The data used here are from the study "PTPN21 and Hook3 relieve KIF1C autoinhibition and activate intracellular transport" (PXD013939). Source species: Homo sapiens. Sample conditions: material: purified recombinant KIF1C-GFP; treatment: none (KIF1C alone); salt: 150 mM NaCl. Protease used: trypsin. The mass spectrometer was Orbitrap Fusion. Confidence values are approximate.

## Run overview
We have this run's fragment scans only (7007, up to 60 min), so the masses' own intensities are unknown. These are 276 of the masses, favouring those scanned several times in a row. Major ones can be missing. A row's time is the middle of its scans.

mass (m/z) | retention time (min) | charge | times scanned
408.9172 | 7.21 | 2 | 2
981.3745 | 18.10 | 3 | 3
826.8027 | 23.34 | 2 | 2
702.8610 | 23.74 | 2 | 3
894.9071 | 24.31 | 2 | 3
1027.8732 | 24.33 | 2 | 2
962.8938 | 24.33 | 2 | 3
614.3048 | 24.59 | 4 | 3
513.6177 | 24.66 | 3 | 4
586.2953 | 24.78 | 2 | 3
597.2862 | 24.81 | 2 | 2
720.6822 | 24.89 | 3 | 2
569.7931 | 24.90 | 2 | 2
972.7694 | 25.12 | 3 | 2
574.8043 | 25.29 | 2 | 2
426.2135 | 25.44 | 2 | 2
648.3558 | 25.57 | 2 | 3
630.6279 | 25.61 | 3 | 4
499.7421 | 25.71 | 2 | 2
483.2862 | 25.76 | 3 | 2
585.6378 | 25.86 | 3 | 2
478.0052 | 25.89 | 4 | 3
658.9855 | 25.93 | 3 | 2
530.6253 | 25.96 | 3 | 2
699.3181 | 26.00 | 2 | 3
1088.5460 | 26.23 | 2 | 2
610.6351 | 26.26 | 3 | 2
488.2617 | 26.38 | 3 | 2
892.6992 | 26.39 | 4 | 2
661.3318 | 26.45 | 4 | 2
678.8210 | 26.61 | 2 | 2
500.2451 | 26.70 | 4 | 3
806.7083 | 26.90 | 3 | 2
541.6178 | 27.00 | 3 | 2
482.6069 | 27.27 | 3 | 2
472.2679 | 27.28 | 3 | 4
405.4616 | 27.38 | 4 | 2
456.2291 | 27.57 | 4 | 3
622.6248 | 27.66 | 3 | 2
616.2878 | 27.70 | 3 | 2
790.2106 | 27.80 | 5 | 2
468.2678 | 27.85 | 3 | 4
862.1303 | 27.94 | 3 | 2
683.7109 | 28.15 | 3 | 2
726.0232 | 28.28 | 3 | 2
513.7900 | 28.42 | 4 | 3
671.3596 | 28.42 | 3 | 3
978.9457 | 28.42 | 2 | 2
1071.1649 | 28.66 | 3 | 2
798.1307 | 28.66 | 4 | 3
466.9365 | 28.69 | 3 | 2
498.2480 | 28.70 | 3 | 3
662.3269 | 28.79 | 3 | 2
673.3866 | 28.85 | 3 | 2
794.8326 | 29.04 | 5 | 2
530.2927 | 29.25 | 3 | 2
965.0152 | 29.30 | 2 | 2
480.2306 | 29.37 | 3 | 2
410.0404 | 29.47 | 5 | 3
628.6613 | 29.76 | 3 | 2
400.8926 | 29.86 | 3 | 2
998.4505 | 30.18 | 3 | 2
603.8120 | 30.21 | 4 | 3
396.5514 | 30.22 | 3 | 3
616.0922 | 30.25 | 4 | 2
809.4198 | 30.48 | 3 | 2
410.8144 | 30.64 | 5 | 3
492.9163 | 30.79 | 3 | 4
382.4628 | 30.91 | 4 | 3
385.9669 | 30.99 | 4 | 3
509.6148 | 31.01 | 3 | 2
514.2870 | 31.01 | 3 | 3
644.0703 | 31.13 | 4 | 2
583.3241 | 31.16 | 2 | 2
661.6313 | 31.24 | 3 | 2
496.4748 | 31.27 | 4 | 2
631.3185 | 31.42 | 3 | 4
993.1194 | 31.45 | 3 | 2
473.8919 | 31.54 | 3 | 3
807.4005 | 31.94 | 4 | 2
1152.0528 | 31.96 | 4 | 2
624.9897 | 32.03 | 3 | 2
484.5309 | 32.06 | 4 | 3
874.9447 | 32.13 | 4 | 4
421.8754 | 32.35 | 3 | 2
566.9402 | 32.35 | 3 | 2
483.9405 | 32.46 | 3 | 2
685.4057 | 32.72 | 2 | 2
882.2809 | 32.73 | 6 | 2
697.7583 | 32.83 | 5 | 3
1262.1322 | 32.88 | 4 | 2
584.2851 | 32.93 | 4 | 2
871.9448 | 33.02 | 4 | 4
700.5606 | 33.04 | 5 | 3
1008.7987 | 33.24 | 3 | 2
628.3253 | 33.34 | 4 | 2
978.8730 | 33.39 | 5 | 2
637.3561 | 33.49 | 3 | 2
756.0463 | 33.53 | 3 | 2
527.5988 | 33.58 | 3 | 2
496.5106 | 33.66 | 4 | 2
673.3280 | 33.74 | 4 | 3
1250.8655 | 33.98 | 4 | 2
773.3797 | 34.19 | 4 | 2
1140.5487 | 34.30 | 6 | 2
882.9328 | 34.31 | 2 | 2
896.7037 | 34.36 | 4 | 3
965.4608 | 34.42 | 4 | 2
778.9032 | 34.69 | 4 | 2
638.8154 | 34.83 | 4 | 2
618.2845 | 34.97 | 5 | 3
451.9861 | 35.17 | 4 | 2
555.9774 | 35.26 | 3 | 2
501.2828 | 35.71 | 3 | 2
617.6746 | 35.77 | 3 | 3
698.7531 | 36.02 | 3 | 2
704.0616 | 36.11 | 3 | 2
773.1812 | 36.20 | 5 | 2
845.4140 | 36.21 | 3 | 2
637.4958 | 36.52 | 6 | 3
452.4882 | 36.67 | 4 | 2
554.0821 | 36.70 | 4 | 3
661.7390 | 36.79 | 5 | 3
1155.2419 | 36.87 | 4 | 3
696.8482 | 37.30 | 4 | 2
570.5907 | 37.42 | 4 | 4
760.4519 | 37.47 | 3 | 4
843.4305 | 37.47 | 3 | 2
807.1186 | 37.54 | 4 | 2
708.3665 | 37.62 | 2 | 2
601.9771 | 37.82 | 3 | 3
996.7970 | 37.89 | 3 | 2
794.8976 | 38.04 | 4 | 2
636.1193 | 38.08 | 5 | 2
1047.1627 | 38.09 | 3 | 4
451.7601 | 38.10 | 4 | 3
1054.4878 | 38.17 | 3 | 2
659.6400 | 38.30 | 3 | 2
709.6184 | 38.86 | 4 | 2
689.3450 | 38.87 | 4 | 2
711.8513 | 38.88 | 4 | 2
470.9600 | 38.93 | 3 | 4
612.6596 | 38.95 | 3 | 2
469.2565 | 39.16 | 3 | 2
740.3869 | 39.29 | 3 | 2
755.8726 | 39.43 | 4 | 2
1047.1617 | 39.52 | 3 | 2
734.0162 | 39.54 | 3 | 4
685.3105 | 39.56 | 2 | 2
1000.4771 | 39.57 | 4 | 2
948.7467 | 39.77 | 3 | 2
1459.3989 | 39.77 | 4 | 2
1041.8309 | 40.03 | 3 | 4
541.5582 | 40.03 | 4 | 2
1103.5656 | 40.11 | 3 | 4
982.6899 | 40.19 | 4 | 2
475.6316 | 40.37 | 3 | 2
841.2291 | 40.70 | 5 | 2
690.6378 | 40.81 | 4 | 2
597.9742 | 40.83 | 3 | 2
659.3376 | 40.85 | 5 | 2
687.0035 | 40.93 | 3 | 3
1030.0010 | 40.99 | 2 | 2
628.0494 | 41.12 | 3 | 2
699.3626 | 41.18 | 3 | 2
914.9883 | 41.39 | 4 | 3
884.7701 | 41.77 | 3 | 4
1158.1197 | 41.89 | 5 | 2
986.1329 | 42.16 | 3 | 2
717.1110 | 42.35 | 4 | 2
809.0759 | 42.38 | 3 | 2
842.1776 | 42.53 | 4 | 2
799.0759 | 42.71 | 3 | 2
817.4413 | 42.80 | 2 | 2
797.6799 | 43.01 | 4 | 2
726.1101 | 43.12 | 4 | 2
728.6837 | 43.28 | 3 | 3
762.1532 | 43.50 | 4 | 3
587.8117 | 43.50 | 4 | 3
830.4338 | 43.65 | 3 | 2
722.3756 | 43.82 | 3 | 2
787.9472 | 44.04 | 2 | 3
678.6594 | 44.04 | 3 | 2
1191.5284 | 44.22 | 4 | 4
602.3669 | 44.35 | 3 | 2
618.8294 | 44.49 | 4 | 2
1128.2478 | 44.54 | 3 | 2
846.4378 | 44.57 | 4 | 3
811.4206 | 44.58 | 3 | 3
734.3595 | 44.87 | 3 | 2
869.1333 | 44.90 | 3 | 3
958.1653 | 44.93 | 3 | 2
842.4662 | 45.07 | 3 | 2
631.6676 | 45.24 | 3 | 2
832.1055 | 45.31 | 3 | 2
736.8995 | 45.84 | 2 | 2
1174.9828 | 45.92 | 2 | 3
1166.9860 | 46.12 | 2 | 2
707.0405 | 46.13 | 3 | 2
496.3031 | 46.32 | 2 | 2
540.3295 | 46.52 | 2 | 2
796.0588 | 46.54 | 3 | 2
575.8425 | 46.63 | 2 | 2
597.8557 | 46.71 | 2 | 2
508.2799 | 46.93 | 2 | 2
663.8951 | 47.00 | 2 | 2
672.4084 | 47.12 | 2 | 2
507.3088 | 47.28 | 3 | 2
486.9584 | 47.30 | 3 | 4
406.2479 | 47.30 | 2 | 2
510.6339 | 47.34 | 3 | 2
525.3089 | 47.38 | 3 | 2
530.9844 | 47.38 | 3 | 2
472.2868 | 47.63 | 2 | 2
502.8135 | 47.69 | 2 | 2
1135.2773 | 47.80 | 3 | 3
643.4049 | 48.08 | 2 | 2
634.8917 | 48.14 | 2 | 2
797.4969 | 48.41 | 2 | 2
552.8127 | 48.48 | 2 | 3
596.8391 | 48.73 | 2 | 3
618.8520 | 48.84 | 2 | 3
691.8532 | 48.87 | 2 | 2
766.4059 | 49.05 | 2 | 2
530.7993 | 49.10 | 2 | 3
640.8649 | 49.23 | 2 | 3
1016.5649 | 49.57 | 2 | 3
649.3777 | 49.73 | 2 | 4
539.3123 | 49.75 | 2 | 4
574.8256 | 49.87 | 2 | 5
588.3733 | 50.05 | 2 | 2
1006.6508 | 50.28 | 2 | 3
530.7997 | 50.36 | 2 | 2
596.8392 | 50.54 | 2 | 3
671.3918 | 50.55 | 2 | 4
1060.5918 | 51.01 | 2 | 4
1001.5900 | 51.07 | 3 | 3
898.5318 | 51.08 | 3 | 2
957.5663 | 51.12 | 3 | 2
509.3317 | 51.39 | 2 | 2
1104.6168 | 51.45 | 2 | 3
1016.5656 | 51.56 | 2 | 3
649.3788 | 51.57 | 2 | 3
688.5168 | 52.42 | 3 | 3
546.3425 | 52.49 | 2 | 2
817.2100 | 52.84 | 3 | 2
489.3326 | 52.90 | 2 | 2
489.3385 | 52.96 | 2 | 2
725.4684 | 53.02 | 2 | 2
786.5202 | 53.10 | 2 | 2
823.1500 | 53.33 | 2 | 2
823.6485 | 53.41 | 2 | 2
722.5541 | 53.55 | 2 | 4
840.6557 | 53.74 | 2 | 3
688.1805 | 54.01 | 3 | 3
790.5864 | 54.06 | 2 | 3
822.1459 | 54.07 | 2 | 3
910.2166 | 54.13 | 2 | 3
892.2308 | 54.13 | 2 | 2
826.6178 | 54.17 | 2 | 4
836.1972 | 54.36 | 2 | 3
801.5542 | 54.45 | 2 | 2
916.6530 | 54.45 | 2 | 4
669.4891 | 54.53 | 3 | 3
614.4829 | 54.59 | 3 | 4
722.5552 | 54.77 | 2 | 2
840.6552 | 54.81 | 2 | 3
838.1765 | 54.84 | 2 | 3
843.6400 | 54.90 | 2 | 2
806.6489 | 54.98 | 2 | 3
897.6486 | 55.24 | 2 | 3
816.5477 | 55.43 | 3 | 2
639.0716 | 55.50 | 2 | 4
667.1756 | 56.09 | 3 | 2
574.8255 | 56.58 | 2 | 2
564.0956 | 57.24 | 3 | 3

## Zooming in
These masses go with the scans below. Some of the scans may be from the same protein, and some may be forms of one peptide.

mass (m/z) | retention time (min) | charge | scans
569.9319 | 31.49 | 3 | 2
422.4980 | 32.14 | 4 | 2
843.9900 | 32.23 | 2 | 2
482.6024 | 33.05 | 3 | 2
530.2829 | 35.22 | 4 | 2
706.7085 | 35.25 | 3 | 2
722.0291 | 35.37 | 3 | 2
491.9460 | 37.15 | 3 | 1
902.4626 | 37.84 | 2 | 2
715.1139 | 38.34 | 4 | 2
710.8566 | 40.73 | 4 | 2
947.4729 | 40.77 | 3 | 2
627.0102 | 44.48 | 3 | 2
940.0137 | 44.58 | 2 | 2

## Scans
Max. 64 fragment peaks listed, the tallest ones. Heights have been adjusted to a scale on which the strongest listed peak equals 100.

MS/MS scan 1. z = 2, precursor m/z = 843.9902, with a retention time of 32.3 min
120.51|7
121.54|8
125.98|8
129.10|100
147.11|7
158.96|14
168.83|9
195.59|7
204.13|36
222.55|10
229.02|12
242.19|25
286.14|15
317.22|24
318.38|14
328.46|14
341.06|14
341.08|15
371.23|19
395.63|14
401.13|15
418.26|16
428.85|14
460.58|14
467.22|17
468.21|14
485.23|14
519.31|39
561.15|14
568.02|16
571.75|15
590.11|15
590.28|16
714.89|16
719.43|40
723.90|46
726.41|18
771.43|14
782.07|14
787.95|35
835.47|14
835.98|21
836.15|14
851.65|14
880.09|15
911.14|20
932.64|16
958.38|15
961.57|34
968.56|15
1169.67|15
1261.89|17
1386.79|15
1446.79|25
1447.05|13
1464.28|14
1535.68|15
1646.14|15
Suggested sequence: LKEGANINKSLTTLGK
Probability correct: 0.99
Competing matches: -
Annotation:
y1 147.11
y2 204.13
y3 317.22
y4 418.26
y5 519.31
y7 719.43
y9 961.57
b2 242.19
b3 371.23
b7 726.41
b9 968.56
y1-H2O 129.10
y14-NH3++ 714.89
precursor-NH3++ 835.47
precursor-NH3++ M+1 835.98

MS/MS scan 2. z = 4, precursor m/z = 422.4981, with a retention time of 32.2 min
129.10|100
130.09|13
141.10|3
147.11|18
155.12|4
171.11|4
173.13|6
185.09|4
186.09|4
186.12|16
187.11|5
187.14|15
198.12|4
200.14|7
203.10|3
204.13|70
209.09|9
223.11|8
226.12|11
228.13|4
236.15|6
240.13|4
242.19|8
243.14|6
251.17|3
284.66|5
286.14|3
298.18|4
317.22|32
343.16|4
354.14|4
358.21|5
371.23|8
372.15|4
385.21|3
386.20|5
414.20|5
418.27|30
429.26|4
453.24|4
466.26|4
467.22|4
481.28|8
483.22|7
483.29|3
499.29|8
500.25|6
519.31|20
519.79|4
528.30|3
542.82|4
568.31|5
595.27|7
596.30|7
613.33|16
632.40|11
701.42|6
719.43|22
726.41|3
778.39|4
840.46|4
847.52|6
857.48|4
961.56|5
Same neutral mass as scan 1, at another charge and at about the same time. Shared peaks include scan 1's b7, y1, y2, y3, y4, y5, y7 and y9.
Suggested sequence: LKEGANINKSLTTLGK
Probability correct: 0.99
Competing matches: -
Annotation:
y1 147.11
y2 204.13
y3 317.22
y4 418.27
y5 519.31
y6 632.40
y7 719.43
y8 847.52
y9 961.56
y9++ 481.28
b2 242.19
b3 371.23
b5 499.29
b6 613.33
b7 726.41
b8 840.46
b10++ 528.30
y1-H2O 129.10
y1-NH3 130.09
y2-H2O 186.12
y2-NH3 187.11
y7-H2O 701.42
b6-NH3 596.30
b10-NH3++ 519.79
internal LG 171.11
internal TT-H2O 185.09
internal AN 186.09
internal NI-CO 200.14
internal TT 203.10
internal NI 228.13
internal NK 243.14
internal EGAN 372.15
internal KEGA 386.20

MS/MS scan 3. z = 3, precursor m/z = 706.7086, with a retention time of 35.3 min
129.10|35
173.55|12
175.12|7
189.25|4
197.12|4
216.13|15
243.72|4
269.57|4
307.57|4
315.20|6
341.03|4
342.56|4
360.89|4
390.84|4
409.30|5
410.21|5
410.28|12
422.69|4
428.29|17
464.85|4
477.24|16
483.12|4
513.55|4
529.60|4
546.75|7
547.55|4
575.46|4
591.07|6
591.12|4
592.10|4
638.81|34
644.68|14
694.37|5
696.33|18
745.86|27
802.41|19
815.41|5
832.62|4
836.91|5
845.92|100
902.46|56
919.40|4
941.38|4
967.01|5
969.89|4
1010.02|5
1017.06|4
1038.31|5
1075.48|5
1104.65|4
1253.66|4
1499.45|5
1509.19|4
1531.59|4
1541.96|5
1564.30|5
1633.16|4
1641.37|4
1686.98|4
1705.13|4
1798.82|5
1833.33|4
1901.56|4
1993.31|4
Suggested sequence: VSKISLVDLAGSERADSSGAR
Probability correct: 0.99
Competing matches: -
Annotation:
y1 175.12
y5 477.24
y8++ 410.21
y11++ 546.75
y13++ 638.81
y14++ 696.33
y15++ 745.86
y16++ 802.41
y17++ 845.92
y18++ 902.46
y19+++ 644.68
y20++ 1010.02
b3 315.20
b4 428.29
y11-NH3 1075.48
y17-H2O++ 836.91
b4-H2O 410.28
internal SK 216.13

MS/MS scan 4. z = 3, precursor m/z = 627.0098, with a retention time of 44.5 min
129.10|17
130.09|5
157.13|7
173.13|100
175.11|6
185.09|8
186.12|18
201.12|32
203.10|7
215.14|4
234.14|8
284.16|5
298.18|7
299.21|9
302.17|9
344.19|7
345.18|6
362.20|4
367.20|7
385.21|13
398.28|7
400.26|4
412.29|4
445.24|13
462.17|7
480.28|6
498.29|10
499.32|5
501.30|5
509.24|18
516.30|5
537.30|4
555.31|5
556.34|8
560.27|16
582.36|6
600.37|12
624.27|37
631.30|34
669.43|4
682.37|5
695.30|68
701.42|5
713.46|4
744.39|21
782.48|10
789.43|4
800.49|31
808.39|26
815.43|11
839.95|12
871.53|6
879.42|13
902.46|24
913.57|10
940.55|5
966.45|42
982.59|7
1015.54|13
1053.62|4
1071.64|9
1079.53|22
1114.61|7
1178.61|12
Suggested sequence: SLTTLGKVISALADM(ox)QSK
Probability correct: 0.99
Competing matches: -
Annotation:
y2 234.14
y3 362.20
y4 509.24
y5 624.27
y6 695.30
y7 808.39
y8 879.42
y9 966.45
y10 1079.53
y11 1178.61
y13++ 682.37
y15++ 789.43
y16++ 839.95
b2 201.12
b3 302.17
b5 516.30
b7 701.42
b8 800.49
b9 913.57
b11 1071.64
y1-H2O 129.10
y1-NH3 130.09
y3-H2O 344.19
y3-NH3 345.18
y4-CH4SO 445.24
y5-CH4SO 560.27
y6-CH4SO 631.30
y7-CH4SO 744.39
y8-CH4SO 815.43
y9-CH4SO 902.46
y10-CH4SO 1015.54
y11-CH4SO 1114.61
b3-H2O 284.16
b4-H2O 385.21
b5-H2O 498.29
b6-H2O 555.31
b8-H2O 782.48
b10-H2O 982.59
b11-H2O 1053.62
a2 173.13
internal TT-CO 175.11
internal TT-H2O 185.09
internal GK 186.12
internal TT 203.10
internal LT 215.14
internal LGK 299.21
internal LGKV 398.28
internal TLGK 400.26
internal ADM(ox)Q 462.17

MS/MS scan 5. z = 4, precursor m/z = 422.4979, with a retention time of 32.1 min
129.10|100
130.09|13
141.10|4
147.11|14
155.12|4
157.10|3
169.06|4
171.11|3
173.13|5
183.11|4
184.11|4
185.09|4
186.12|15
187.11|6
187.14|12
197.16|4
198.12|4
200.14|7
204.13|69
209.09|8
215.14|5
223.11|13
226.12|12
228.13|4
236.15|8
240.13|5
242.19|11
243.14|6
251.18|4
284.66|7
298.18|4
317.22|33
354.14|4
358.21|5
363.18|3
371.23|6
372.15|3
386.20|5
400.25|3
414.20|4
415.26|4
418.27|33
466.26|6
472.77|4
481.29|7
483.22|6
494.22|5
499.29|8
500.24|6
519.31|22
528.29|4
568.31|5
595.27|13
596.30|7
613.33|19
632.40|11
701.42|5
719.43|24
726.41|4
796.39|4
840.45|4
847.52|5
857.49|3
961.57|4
The same precursor as scan 2 and at about the same time. The peaks in common include that scan's y3, y4, y5, y6, y7, y8, y9 and y9++.
Suggested sequence: LKEGANINKSLTTLGK
Probability correct: 0.99
Competing matches: -
Annotation:
y1 147.11
y2 204.13
y3 317.22
y4 418.27
y5 519.31
y6 632.40
y7 719.43
y8 847.52
y9 961.57
y9++ 481.29
b2 242.19
b3 371.23
b5 499.29
b6 613.33
b7 726.41
b8 840.45
b10++ 528.29
y1-H2O 129.10
y1-NH3 130.09
y2-H2O 186.12
y2-NH3 187.11
y4-H2O 400.25
y7-H2O 701.42
y9-NH3++ 472.77
b6-NH3 596.30
internal LG 171.11
internal LT-CO 187.14
internal NI-CO 200.14
internal LT 215.14
internal NI 228.13
internal NK 243.14
internal EGAN 372.15
internal KEGA 386.20

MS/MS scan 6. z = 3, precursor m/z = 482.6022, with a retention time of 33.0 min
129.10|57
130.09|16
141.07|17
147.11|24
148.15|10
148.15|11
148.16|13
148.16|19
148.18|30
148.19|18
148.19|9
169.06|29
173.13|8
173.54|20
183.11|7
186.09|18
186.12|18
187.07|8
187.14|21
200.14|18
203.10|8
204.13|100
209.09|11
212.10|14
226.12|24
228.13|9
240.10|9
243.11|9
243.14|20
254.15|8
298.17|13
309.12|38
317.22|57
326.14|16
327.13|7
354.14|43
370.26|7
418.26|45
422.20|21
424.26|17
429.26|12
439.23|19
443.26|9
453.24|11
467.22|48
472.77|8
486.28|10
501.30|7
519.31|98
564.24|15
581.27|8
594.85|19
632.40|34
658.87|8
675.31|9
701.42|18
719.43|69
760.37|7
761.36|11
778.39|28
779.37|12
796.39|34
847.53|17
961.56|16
Compared with scan 5, the neutral mass is about 241.18 Da lighter. The peaks in common include scan 5's y2, y3, y4, y5, y6, y7, y8 and y9.
Suggested sequence: EGANINKSLTTLGK
Probability correct: 0.99
Competing matches: -
Annotation:
y1 147.11
y2 204.13
y3 317.22
y4 418.26
y5 519.31
y6 632.40
y7 719.43
y8 847.53
y8++ 424.26
y9 961.56
y11++ 594.85
y13++ 658.87
b2 187.07
y1-H2O 129.10
y1-NH3 130.09
y2-H2O 186.12
y5-H2O 501.30
y7-H2O 701.42
y9-NH3++ 472.77
b2-H2O 169.06
b3-H2O 240.10
b4-H2O 354.14
b5-H2O 467.22
b6-H2O 581.27
b8-H2O 796.39
internal AN 186.09
internal NI-CO 200.14
internal TT 203.10
internal NI 228.13
internal GAN 243.11
internal NK 243.14
internal INKS 443.26

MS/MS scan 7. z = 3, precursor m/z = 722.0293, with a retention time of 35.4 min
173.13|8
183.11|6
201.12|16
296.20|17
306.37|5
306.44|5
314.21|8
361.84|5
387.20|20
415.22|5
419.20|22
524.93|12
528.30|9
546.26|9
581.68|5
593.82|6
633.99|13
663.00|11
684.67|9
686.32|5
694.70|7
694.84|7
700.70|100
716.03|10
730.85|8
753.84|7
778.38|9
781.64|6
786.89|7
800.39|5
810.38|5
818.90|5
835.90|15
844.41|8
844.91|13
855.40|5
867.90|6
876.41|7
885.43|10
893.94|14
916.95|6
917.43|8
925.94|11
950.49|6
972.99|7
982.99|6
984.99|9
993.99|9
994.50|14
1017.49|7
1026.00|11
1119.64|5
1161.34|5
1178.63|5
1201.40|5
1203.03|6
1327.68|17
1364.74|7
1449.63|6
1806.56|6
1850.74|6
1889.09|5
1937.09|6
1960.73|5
Suggested sequence: ISLVDLAGSERADSSGARGM(ox)R
Probability correct: 0.90
Competing matches: -
Annotation:
y8++ 419.20
y16++ 818.90
y17++ 876.41
y18++ 925.94
y20++ 1026.00
b2 201.12
b3 314.21
b5 528.30
b13 1327.68
y8-CH4SO++ 387.20
y15-NH3++ 753.84
y16-NH3++ 810.38
y17-CH4SO++ 844.41
y17-NH3++ 867.90
y18-CH4SO++ 893.94
y18-H2O++ 916.95
y18-NH3++ 917.43
y20-NH3++ 1017.49
b2-H2O 183.11
b3-H2O 296.20
a2 173.13
precursor-CH4SO+++ 700.70
precursor-H2O+++ 716.03
internal SLVD 415.22
y17-CH4SO++ M+1 844.91

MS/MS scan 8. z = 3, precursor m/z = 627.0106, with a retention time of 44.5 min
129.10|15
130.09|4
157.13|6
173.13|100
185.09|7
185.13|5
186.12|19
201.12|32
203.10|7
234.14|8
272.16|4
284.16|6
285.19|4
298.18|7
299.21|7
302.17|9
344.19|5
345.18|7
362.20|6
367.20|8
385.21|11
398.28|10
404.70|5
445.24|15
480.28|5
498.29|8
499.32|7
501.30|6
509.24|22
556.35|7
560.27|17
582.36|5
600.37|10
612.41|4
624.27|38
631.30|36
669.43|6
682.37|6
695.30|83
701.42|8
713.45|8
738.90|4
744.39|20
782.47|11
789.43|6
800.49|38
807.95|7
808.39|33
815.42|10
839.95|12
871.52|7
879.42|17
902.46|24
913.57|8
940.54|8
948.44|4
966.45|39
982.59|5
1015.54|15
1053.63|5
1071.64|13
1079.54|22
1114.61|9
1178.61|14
The same precursor as scan 4 and at about the same time. Shared peaks include that scan's y7, y8, y9, y10, y11, y13++, y15++ and y16++.
Suggested sequence: SLTTLGKVISALADM(ox)QSK
Probability correct: 0.99
Competing matches: -
Annotation:
y2 234.14
y3 362.20
y4 509.24
y5 624.27
y6 695.30
y7 808.39
y7++ 404.70
y8 879.42
y9 966.45
y10 1079.54
y11 1178.61
y13++ 682.37
y14++ 738.90
y15++ 789.43
y16++ 839.95
b2 201.12
b3 302.17
b7 701.42
b8 800.49
b9 913.57
b11 1071.64
y1-H2O 129.10
y1-NH3 130.09
y3-H2O 344.19
y3-NH3 345.18
y4-CH4SO 445.24
y5-CH4SO 560.27
y6-CH4SO 631.30
y7-CH4SO 744.39
y8-CH4SO 815.42
y9-CH4SO 902.46
y9-H2O 948.44
y10-CH4SO 1015.54
y11-CH4SO 1114.61
y16-CH4SO++ 807.95
b3-H2O 284.16
b4-H2O 385.21
b5-H2O 498.29
b8-H2O 782.47
b10-H2O 982.59
b11-H2O 1053.63
a2 173.13
internal AL-CO 157.13
internal TT-H2O 185.09
internal AL 185.13
internal GK 186.12
internal TT 203.10
internal TLG 272.16
internal GKV 285.19
internal LGK 299.21
internal LGKV 398.28

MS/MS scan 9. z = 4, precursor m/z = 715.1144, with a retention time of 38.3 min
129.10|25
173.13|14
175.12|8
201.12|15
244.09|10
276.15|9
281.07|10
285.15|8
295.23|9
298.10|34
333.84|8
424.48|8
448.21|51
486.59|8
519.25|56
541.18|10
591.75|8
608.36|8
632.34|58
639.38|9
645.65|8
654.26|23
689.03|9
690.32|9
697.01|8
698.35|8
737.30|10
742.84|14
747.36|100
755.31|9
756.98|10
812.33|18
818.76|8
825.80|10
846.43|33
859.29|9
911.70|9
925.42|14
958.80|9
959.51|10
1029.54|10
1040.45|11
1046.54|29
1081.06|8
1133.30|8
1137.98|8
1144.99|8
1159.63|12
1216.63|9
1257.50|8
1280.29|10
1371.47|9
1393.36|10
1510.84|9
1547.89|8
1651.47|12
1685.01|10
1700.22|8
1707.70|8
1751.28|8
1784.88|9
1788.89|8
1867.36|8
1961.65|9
Suggested sequence: C(cam)HDQLTGLDSEKVSKISLVDLAGSER
Probability correct: 0.99
Competing matches: -
Annotation:
y1 175.12
y4 448.21
y5 519.25
y6 632.34
y7 747.36
y8 846.43
y9 959.51
y10 1046.54
y11 1159.63
b2 298.10
b4 541.18
b5 654.26
b6 755.31
b7 812.33
b8 925.42
b9 1040.45
b6-H2O 737.30
internal IS-CO 173.13
internal IS 201.12
internal DQ 244.09

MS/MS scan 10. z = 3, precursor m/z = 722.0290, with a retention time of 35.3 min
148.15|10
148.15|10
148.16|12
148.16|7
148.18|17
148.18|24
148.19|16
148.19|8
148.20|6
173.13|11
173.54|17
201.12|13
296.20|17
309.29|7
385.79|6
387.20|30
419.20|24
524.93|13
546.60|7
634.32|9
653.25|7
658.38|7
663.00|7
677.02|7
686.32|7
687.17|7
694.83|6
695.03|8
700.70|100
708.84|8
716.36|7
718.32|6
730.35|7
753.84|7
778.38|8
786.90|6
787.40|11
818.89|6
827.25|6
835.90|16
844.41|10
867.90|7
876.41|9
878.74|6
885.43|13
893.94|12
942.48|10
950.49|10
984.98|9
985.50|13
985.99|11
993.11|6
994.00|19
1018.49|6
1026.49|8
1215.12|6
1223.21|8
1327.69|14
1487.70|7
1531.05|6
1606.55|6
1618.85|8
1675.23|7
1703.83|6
The same precursor as scan 7 and at about the same time. Recurring here: scan 7's b2, b13, y8++, y16++ and y17++.
Suggested sequence: ISLVDLAGSERADSSGARGM(ox)R
Probability correct: 0.60
Competing matches: -
Annotation:
y8++ 419.20
y16++ 818.89
y17++ 876.41
b2 201.12
b13 1327.69
y8-CH4SO++ 387.20
y14-NH3++ 718.32
y15-NH3++ 753.84
y16-CH4SO++ 786.90
y17-CH4SO++ 844.41
y17-NH3++ 867.90
b3-H2O 296.20
a2 173.13
precursor-CH4SO+++ 700.70
precursor-NH3+++ 716.36
y16-CH4SO++ M+1 787.40

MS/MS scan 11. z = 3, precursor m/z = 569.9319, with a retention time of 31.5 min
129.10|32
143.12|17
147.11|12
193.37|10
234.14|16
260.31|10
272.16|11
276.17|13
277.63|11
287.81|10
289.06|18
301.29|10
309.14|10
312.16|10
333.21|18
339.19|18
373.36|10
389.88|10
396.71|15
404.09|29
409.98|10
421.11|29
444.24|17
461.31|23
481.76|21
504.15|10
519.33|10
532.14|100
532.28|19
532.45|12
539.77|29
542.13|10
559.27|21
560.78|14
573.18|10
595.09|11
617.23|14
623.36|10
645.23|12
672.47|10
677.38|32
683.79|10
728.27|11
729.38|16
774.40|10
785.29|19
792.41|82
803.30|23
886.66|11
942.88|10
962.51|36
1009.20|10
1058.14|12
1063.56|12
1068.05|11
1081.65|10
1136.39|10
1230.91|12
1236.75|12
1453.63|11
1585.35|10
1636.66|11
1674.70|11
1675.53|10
Suggested sequence: C(triox)HDQLTGLDSEKVSK
Probability correct: 0.85
Competing matches: -
Annotation:
y1 147.11
y2 234.14
y3 333.21
y4 461.31
y6 677.38
y6++ 339.19
y7 792.41
y7++ 396.71
y9 962.51
y9++ 481.76
y10 1063.56
y10++ 532.28
b2 289.06
b3 404.09
b4 532.14
b5 645.23
b7 803.30
y1-H2O 129.10
y7-H2O 774.40
y8-H2O++ 444.24
b6-H2O 728.27
b7-H2O 785.29
a4 504.15
a5 617.23

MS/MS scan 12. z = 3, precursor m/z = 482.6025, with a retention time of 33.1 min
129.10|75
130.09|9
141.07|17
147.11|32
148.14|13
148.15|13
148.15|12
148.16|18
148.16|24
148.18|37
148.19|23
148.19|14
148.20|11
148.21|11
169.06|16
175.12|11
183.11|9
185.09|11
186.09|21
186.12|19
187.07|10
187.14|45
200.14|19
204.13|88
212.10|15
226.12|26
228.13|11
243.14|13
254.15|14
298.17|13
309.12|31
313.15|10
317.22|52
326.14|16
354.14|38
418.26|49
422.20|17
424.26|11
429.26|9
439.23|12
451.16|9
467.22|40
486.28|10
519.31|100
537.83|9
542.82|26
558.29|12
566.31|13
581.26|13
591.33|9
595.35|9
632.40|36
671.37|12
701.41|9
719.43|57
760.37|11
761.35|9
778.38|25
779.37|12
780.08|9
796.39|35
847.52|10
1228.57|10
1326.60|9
The same precursor as scan 6 and at about the same time. Recurring here: that scan's y2, y3, y4, y5, y6, y7, y8 and y8++.
Suggested sequence: EGANINKSLTTLGK
Probability correct: 0.99
Competing matches: -
Annotation:
y1 147.11
y2 204.13
y3 317.22
y4 418.26
y5 519.31
y6 632.40
y7 719.43
y8 847.52
y8++ 424.26
y10++ 537.83
b2 187.07
y1-H2O 129.10
y1-NH3 130.09
y2-H2O 186.12
y7-H2O 701.41
b2-H2O 169.06
b4-H2O 354.14
b5-H2O 467.22
b6-H2O 581.26
b8-H2O 796.39
internal AN 186.09
internal NI-CO 200.14
internal NI 228.13
internal NK 243.14

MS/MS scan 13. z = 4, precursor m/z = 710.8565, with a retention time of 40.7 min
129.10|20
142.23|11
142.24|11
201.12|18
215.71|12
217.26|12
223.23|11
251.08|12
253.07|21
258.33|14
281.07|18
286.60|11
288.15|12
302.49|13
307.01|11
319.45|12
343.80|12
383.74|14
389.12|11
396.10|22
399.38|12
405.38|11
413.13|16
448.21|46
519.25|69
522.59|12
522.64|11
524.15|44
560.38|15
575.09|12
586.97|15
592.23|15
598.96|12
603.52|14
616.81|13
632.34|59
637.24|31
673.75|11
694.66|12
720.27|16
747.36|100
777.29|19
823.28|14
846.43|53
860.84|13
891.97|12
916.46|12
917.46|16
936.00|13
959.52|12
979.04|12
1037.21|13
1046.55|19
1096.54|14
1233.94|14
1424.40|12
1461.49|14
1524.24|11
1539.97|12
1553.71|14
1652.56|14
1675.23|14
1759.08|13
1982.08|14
Suggested sequence: C(pyrocam)HDQLTGLDSEKVSKISLVDLAGSER
Probability correct: 0.40
Competing matches: -
Annotation:
y4 448.21
y5 519.25
y6 632.34
y7 747.36
y8 846.43
y9 959.52
y10 1046.55
b2 281.07
b3 396.10
b4 524.15
b5 637.24
b16+++ 598.96
b6-H2O 720.27
b7-H2O 777.29
b20-NH3++ 1096.54
a2 253.07
internal IS 201.12

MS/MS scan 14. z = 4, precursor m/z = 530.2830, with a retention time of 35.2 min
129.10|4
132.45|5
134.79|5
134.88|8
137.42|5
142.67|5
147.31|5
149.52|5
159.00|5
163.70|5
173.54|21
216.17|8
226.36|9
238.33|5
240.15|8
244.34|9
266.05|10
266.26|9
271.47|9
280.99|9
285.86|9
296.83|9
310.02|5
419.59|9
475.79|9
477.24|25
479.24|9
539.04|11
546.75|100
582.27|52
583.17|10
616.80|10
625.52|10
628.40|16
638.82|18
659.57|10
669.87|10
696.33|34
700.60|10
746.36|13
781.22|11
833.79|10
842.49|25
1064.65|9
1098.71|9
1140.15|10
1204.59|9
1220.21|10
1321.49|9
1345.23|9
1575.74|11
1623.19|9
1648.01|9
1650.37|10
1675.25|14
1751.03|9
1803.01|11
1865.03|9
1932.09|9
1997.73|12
Same neutral mass as scan 3, in a different charge state and at about the same time. Recurring here: scan 3's y5, y11++, y13++ and y14++.
Suggested sequence: VSKISLVDLAGSERADSSGAR
Probability correct: 0.90
Competing matches: -
Annotation:
y5 477.24
y11++ 546.75
y12++ 582.27
y13++ 638.82
y14++ 696.33
b6 628.40
b8 842.49

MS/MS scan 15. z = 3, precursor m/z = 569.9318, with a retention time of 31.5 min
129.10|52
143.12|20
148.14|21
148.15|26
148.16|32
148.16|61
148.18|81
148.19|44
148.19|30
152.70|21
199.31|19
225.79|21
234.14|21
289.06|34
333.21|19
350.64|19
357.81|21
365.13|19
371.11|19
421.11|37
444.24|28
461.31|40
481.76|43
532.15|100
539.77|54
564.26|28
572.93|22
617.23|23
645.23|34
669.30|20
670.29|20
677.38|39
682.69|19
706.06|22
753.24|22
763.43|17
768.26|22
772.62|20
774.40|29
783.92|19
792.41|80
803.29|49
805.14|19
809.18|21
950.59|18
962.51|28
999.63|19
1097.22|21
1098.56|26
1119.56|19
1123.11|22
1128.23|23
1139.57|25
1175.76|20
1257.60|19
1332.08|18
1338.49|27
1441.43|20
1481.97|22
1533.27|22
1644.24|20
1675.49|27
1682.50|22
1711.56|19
The same precursor as scan 11 and at about the same time. Shared peaks include that scan's b7, y2, y3, y4, y6, y7, y9 and y9++.
Suggested sequence: C(triox)HDQLTGLDSEKVSK
Probability correct: 0.85
Competing matches: -
Annotation:
y2 234.14
y3 333.21
y4 461.31
y6 677.38
y7 792.41
y9 962.51
y9++ 481.76
b2 289.06
b4 532.15
b5 645.23
b7 803.29
y1-H2O 129.10
y7-H2O 774.40
y8-H2O++ 444.24
b6-NH3++ 365.13
a5 617.23
precursor-NH3+++ 564.26

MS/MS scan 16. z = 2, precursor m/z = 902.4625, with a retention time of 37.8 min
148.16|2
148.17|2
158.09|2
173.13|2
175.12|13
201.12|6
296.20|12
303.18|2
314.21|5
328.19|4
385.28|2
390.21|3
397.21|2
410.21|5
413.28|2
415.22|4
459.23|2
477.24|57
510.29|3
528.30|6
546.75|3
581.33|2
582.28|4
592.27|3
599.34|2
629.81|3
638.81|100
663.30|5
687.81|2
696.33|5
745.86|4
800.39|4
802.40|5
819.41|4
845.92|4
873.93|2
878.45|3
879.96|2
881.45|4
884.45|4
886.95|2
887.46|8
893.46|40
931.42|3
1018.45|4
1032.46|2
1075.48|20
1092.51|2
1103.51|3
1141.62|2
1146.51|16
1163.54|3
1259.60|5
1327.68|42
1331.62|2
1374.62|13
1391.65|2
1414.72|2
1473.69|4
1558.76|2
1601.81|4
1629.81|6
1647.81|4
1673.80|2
Compared with scan 14, the neutral mass is about 314.19 Da lighter. Recurring here: that scan's y5, y11++, y12++, y13++ and y14++. Moved by the same mass: that scan's b6 to 314.21 (b3 here), b8 to 528.30 (b5 here).
Suggested sequence: ISLVDLAGSERADSSGAR
Probability correct: 0.99
Competing matches: -
Annotation:
y1 175.12
y3 303.18
y4 390.21
y5 477.24
y6 592.27
y7 663.30
y8 819.41
y11 1092.51
y11++ 546.75
y12 1163.54
y12++ 582.28
y13++ 638.81
y14 1391.65
y14++ 696.33
y15++ 745.86
y17++ 845.92
b2 201.12
b3 314.21
b4 413.28
b5 528.30
b11 1141.62
b13 1327.68
b14 1414.72
b16 1558.76
b17 1629.81
y1-NH3 158.09
y5-H2O 459.23
y9-NH3 931.42
y10-NH3 1018.45
y11-NH3 1075.48
y12-NH3 1146.51
y13-NH3 1259.60
y13-H2O++ 629.81
y14-NH3 1374.62
y14-NH3++ 687.81
y15-NH3 1473.69
y17-NH3 1673.80
b3-H2O 296.20
b5-H2O 510.29
a2 173.13
a4 385.28
a17 1601.81
precursor-H2O++ 893.46
internal LVD 328.19
internal SLVD 415.22

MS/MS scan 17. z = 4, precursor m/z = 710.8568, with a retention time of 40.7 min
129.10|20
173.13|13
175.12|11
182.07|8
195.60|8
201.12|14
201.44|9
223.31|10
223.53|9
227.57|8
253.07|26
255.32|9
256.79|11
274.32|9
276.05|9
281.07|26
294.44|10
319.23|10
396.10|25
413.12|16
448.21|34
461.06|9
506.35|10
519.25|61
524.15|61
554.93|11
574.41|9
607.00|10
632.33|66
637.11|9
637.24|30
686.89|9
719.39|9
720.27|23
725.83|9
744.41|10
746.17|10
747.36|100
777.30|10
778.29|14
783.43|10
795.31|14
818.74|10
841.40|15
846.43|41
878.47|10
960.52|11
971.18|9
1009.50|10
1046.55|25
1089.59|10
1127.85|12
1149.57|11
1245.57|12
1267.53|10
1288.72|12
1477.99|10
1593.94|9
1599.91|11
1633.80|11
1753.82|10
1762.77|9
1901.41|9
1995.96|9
Compared with scan 9, this peptide measures about 17.03 Da lighter. The peaks in common include that scan's y1, y4, y5, y6, y7, y8 and y10. Moved by the same mass: scan 9's b2 to 281.07, b4 to 524.15, b5 to 637.24, b7 to 795.31.
Suggested sequence: C(pyrocam)HDQLTGLDSEKVSKISLVDLAGSER
Probability correct: 0.75
Competing matches: -
Annotation:
y1 175.12
y4 448.21
y5 519.25
y6 632.33
y7 747.36
y8 846.43
y10 1046.55
b2 281.07
b3 396.10
b4 524.15
b5 637.24
b7 795.31
b15++ 841.40
b6-H2O 720.27
b7-H2O 777.30
b7-NH3 778.29
a2 253.07
internal IS-CO 173.13
internal IS 201.12

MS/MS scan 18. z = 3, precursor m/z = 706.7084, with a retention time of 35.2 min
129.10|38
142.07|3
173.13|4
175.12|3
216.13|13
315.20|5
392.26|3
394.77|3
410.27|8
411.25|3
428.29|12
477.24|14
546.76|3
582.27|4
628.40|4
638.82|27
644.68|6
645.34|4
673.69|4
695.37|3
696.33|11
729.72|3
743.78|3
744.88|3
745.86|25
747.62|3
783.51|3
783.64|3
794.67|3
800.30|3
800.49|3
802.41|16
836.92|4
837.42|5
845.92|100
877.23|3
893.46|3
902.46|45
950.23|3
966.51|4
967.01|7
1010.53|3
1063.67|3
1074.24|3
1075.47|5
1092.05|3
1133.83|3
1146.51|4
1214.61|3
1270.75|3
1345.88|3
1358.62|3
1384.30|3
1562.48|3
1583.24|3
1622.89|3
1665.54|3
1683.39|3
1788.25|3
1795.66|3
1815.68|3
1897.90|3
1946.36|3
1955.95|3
Same neutral mass as scan 14, in a different charge state and at about the same time. The peaks in common include that scan's b6, y5, y11++, y12++, y13++ and y14++.
Suggested sequence: VSKISLVDLAGSERADSSGAR
Probability correct: 0.99
Competing matches: -
Annotation:
y1 175.12
y5 477.24
y11++ 546.76
y12++ 582.27
y13++ 638.82
y14++ 696.33
y15++ 745.86
y16++ 802.41
y17++ 845.92
y18++ 902.46
y19++ 966.51
y19+++ 644.68
y20+++ 673.69
b3 315.20
b4 428.29
b6 628.40
y11-NH3 1075.47
y12-NH3 1146.51
y17-H2O++ 836.92
y18-H2O++ 893.46
b4-H2O 410.27
internal SK 216.13
y17-H2O++ M+1 837.42
y19++ M+1 967.01

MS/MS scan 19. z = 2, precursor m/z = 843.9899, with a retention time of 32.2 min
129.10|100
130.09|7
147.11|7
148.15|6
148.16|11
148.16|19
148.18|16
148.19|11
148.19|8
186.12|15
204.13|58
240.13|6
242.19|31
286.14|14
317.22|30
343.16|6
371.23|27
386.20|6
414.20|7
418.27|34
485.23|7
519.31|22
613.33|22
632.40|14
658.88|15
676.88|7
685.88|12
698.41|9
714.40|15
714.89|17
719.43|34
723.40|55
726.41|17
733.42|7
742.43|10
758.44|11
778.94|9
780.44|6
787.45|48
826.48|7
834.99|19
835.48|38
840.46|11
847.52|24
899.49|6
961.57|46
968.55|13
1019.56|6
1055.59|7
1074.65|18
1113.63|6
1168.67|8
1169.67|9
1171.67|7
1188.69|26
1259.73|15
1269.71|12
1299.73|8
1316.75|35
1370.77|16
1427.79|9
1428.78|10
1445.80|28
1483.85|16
Same precursor as scan 1 and at about the same time. Shared peaks include that scan's b9, y1, y2, y3, y4, y5, y7 and y9.
Suggested sequence: LKEGANINKSLTTLGK
Probability correct: 0.99
Competing matches: -
Annotation:
y1 147.11
y2 204.13
y3 317.22
y4 418.27
y5 519.31
y6 632.40
y7 719.43
y8 847.52
y9 961.57
y10 1074.65
y11 1188.69
y12 1259.73
y13 1316.75
y13++ 658.88
y14 1445.80
y14++ 723.40
y15++ 787.45
b2 242.19
b3 371.23
b6 613.33
b7 726.41
b8 840.46
b9 968.55
b10 1055.59
b11 1168.67
b12 1269.71
b13 1370.77
b13++ 685.88
b14 1483.85
b14++ 742.43
y1-H2O 129.10
y1-NH3 130.09
y2-H2O 186.12
y11-NH3 1171.67
y13-NH3 1299.73
y14-H2O 1427.79
y14-H2O++ 714.40
y15-NH3++ 778.94
b13-H2O++ 676.88
b14-H2O++ 733.42
a7 698.41
precursor-H2O++ 834.99
precursor-NH3++ 835.48
internal KEGA 386.20
y14-H2O++ M+1 714.89
b11 M+1 1169.67
y14-H2O M+1 1428.78

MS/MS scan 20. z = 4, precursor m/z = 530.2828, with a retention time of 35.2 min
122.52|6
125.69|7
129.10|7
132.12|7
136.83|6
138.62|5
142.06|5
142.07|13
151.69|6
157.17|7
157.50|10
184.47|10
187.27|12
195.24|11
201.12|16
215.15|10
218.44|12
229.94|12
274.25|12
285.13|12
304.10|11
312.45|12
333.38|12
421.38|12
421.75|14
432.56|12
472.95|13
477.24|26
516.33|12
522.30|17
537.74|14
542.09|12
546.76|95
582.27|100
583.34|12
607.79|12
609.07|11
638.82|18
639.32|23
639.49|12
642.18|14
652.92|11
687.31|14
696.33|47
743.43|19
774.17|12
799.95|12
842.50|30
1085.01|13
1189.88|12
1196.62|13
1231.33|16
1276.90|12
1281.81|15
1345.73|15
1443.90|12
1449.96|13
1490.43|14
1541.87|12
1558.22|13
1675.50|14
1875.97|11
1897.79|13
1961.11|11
Same precursor as scan 14 and at about the same time. Recurring here: that scan's b8, y5, y11++, y12++, y13++ and y14++.
Suggested sequence: VSKISLVDLAGSERADSSGAR
Probability correct: 0.90
Competing matches: -
Annotation:
y5 477.24
y11++ 546.76
y12++ 582.27
y13++ 638.82
y14++ 696.33
b8 842.50
b8++ 421.75
y11-H2O++ 537.74
y13++ M+1 639.32

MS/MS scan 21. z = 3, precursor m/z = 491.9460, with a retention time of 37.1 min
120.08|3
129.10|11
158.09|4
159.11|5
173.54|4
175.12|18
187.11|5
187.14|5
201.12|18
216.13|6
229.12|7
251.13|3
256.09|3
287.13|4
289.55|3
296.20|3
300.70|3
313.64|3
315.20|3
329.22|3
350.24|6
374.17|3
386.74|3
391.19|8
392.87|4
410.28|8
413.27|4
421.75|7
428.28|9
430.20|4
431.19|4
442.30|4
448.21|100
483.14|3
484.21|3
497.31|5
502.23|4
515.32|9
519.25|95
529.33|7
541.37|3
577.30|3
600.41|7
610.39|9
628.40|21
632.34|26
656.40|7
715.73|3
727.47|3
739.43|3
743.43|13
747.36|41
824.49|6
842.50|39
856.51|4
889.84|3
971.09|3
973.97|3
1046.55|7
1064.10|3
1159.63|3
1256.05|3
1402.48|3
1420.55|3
Against scan 18, this peptide measures about 644.29 Da lighter. The peaks in common include scan 18's b3, b4, b6 and y1.
Suggested sequence: VSKISLVDLAGSER
Probability correct: 0.99
Competing matches: -
Annotation:
y1 175.12
y3 391.19
y4 448.21
y5 519.25
y6 632.34
y7 747.36
y10 1046.55
y11 1159.63
b2 187.11
b3 315.20
b4 428.28
b5 515.32
b6 628.40
b7 727.47
b8 842.50
b8++ 421.75
y1-NH3 158.09
y2-NH3 287.13
y3-NH3 374.17
y4-H2O 430.20
y4-NH3 431.19
y5-NH3 502.23
y5-H2O++ 251.13
b4-H2O 410.28
b5-H2O 497.31
b6-H2O 610.39
b8-H2O 824.49
a2 159.11
a6 600.41
internal IS 201.12
internal SK 216.13
internal DL 229.12
internal SKI 329.22
internal ISLV 413.27
internal KISL 442.30

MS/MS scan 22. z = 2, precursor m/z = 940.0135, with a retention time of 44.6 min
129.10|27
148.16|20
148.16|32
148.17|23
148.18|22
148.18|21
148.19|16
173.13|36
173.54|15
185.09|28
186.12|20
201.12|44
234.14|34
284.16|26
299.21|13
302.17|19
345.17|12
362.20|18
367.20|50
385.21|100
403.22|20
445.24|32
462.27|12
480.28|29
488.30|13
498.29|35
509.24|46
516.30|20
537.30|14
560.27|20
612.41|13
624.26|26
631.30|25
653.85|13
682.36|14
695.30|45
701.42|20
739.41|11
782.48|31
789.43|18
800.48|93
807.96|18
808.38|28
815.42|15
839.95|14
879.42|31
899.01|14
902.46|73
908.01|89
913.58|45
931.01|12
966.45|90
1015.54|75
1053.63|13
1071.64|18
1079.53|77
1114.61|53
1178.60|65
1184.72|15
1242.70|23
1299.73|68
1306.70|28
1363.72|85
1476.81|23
The same neutral mass as scan 8, at another charge and at about the same time. Recurring here: that scan's y7, y8, y9, y10, y11, y13++, y15++ and y16++.
Suggested sequence: SLTTLGKVISALADM(ox)QSK
Probability correct: 0.99
Competing matches: -
Annotation:
y2 234.14
y3 362.20
y4 509.24
y5 624.26
y6 695.30
y7 808.38
y8 879.42
y9 966.45
y10 1079.53
y11 1178.60
y12 1306.70
y12++ 653.85
y13 1363.72
y13++ 682.36
y14 1476.81
y15++ 789.43
y16++ 839.95
b2 201.12
b3 302.17
b4 403.22
b5 516.30
b7 701.42
b8 800.48
b9 913.58
b11 1071.64
b12 1184.72
y1-H2O 129.10
y3-NH3 345.17
y4-CH4SO 445.24
y5-CH4SO 560.27
y6-CH4SO 631.30
y9-CH4SO 902.46
y10-CH4SO 1015.54
y11-CH4SO 1114.61
y12-CH4SO 1242.70
y13-CH4SO 1299.73
y16-CH4SO++ 807.96
b3-H2O 284.16
b4-H2O 385.21
b5-H2O 498.29
b8-H2O 782.48
b11-H2O 1053.63
a2 173.13
a5 488.30
precursor-CH4SO++ 908.01
precursor-H2O++ 931.01
internal GK 186.12
internal LGK 299.21

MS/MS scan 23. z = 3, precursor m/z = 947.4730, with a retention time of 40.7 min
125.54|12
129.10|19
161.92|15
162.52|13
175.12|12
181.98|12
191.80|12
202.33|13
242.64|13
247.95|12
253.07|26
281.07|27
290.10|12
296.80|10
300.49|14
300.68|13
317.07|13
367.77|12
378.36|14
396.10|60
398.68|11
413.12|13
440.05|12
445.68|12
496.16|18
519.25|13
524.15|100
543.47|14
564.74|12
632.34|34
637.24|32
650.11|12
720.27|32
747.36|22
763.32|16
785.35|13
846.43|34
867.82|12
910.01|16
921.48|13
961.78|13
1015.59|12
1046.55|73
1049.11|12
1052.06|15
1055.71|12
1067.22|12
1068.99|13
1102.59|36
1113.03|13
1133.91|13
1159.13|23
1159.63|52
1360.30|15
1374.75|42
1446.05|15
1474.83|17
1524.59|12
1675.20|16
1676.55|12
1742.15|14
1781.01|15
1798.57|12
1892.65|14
Compared with scan 9, this peptide measures about 17.03 Da lighter. The peaks in common include scan 9's y1, y5, y6, y7, y8, y10 and y11. Moved by the same mass: that scan's b2 to 281.07, b4 to 524.15, b5 to 637.24.
Suggested sequence: C(pyrocam)HDQLTGLDSEKVSKISLVDLAGSER
Probability correct: 0.75
Competing matches: -
Annotation:
y1 175.12
y5 519.25
y6 632.34
y7 747.36
y8 846.43
y10 1046.55
y11 1159.63
y13 1374.75
y20++ 1052.06
y21++ 1102.59
y22++ 1159.13
b2 281.07
b3 396.10
b4 524.15
b5 637.24
b6-H2O 720.27
a2 253.07
a4 496.16

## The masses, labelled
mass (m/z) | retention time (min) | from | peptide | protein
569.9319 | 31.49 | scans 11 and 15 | C(triox)HDQLTGLDSEKVSK | KIF1C
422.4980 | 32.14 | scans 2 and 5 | LKEGANINKSLTTLGK | KIF1C (or a close relative)
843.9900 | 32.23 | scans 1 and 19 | LKEGANINKSLTTLGK | KIF1C (or a close relative)
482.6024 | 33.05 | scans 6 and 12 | EGANINKSLTTLGK | KIF1C (or a close relative)
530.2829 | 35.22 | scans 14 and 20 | VSKISLVDLAGSERADSSGAR | KIF1C
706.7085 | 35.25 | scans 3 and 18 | VSKISLVDLAGSERADSSGAR | KIF1C
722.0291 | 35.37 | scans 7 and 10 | ISLVDLAGSERADSSGARGM(ox)R | KIF1C
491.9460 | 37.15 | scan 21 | VSKISLVDLAGSER | KIF1C (or a close relative)
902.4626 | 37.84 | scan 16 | ISLVDLAGSERADSSGAR | KIF1C
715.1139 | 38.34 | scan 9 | C(cam)HDQLTGLDSEKVSKISLVDLAGSER | KIF1C
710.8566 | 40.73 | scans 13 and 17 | C(pyrocam)HDQLTGLDSEKVSKISLVDLAGSER (uncertain) | KIF1C, if the peptide is right
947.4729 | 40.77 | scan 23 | C(pyrocam)HDQLTGLDSEKVSKISLVDLAGSER (uncertain) | KIF1C, if the peptide is right
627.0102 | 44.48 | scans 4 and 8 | SLTTLGKVISALADM(ox)QSK | KIF1C
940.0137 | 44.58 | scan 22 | SLTTLGKVISALADM(ox)QSK | KIF1C

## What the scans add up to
- Scans 1, 2, 3, 4, 5, 6, 7, 8, 9, 11, 12, 14, 15, 16, 18, 19, 20, 21 and 22: 9 peptides of Kinesin-like protein KIF1C (KIF1C, O43896). These scans cover residues 229-291 of its 1103 residues. 3 of the peptides could also come from a close relative. Scans 10, 13, 17 and 23 may belong here too.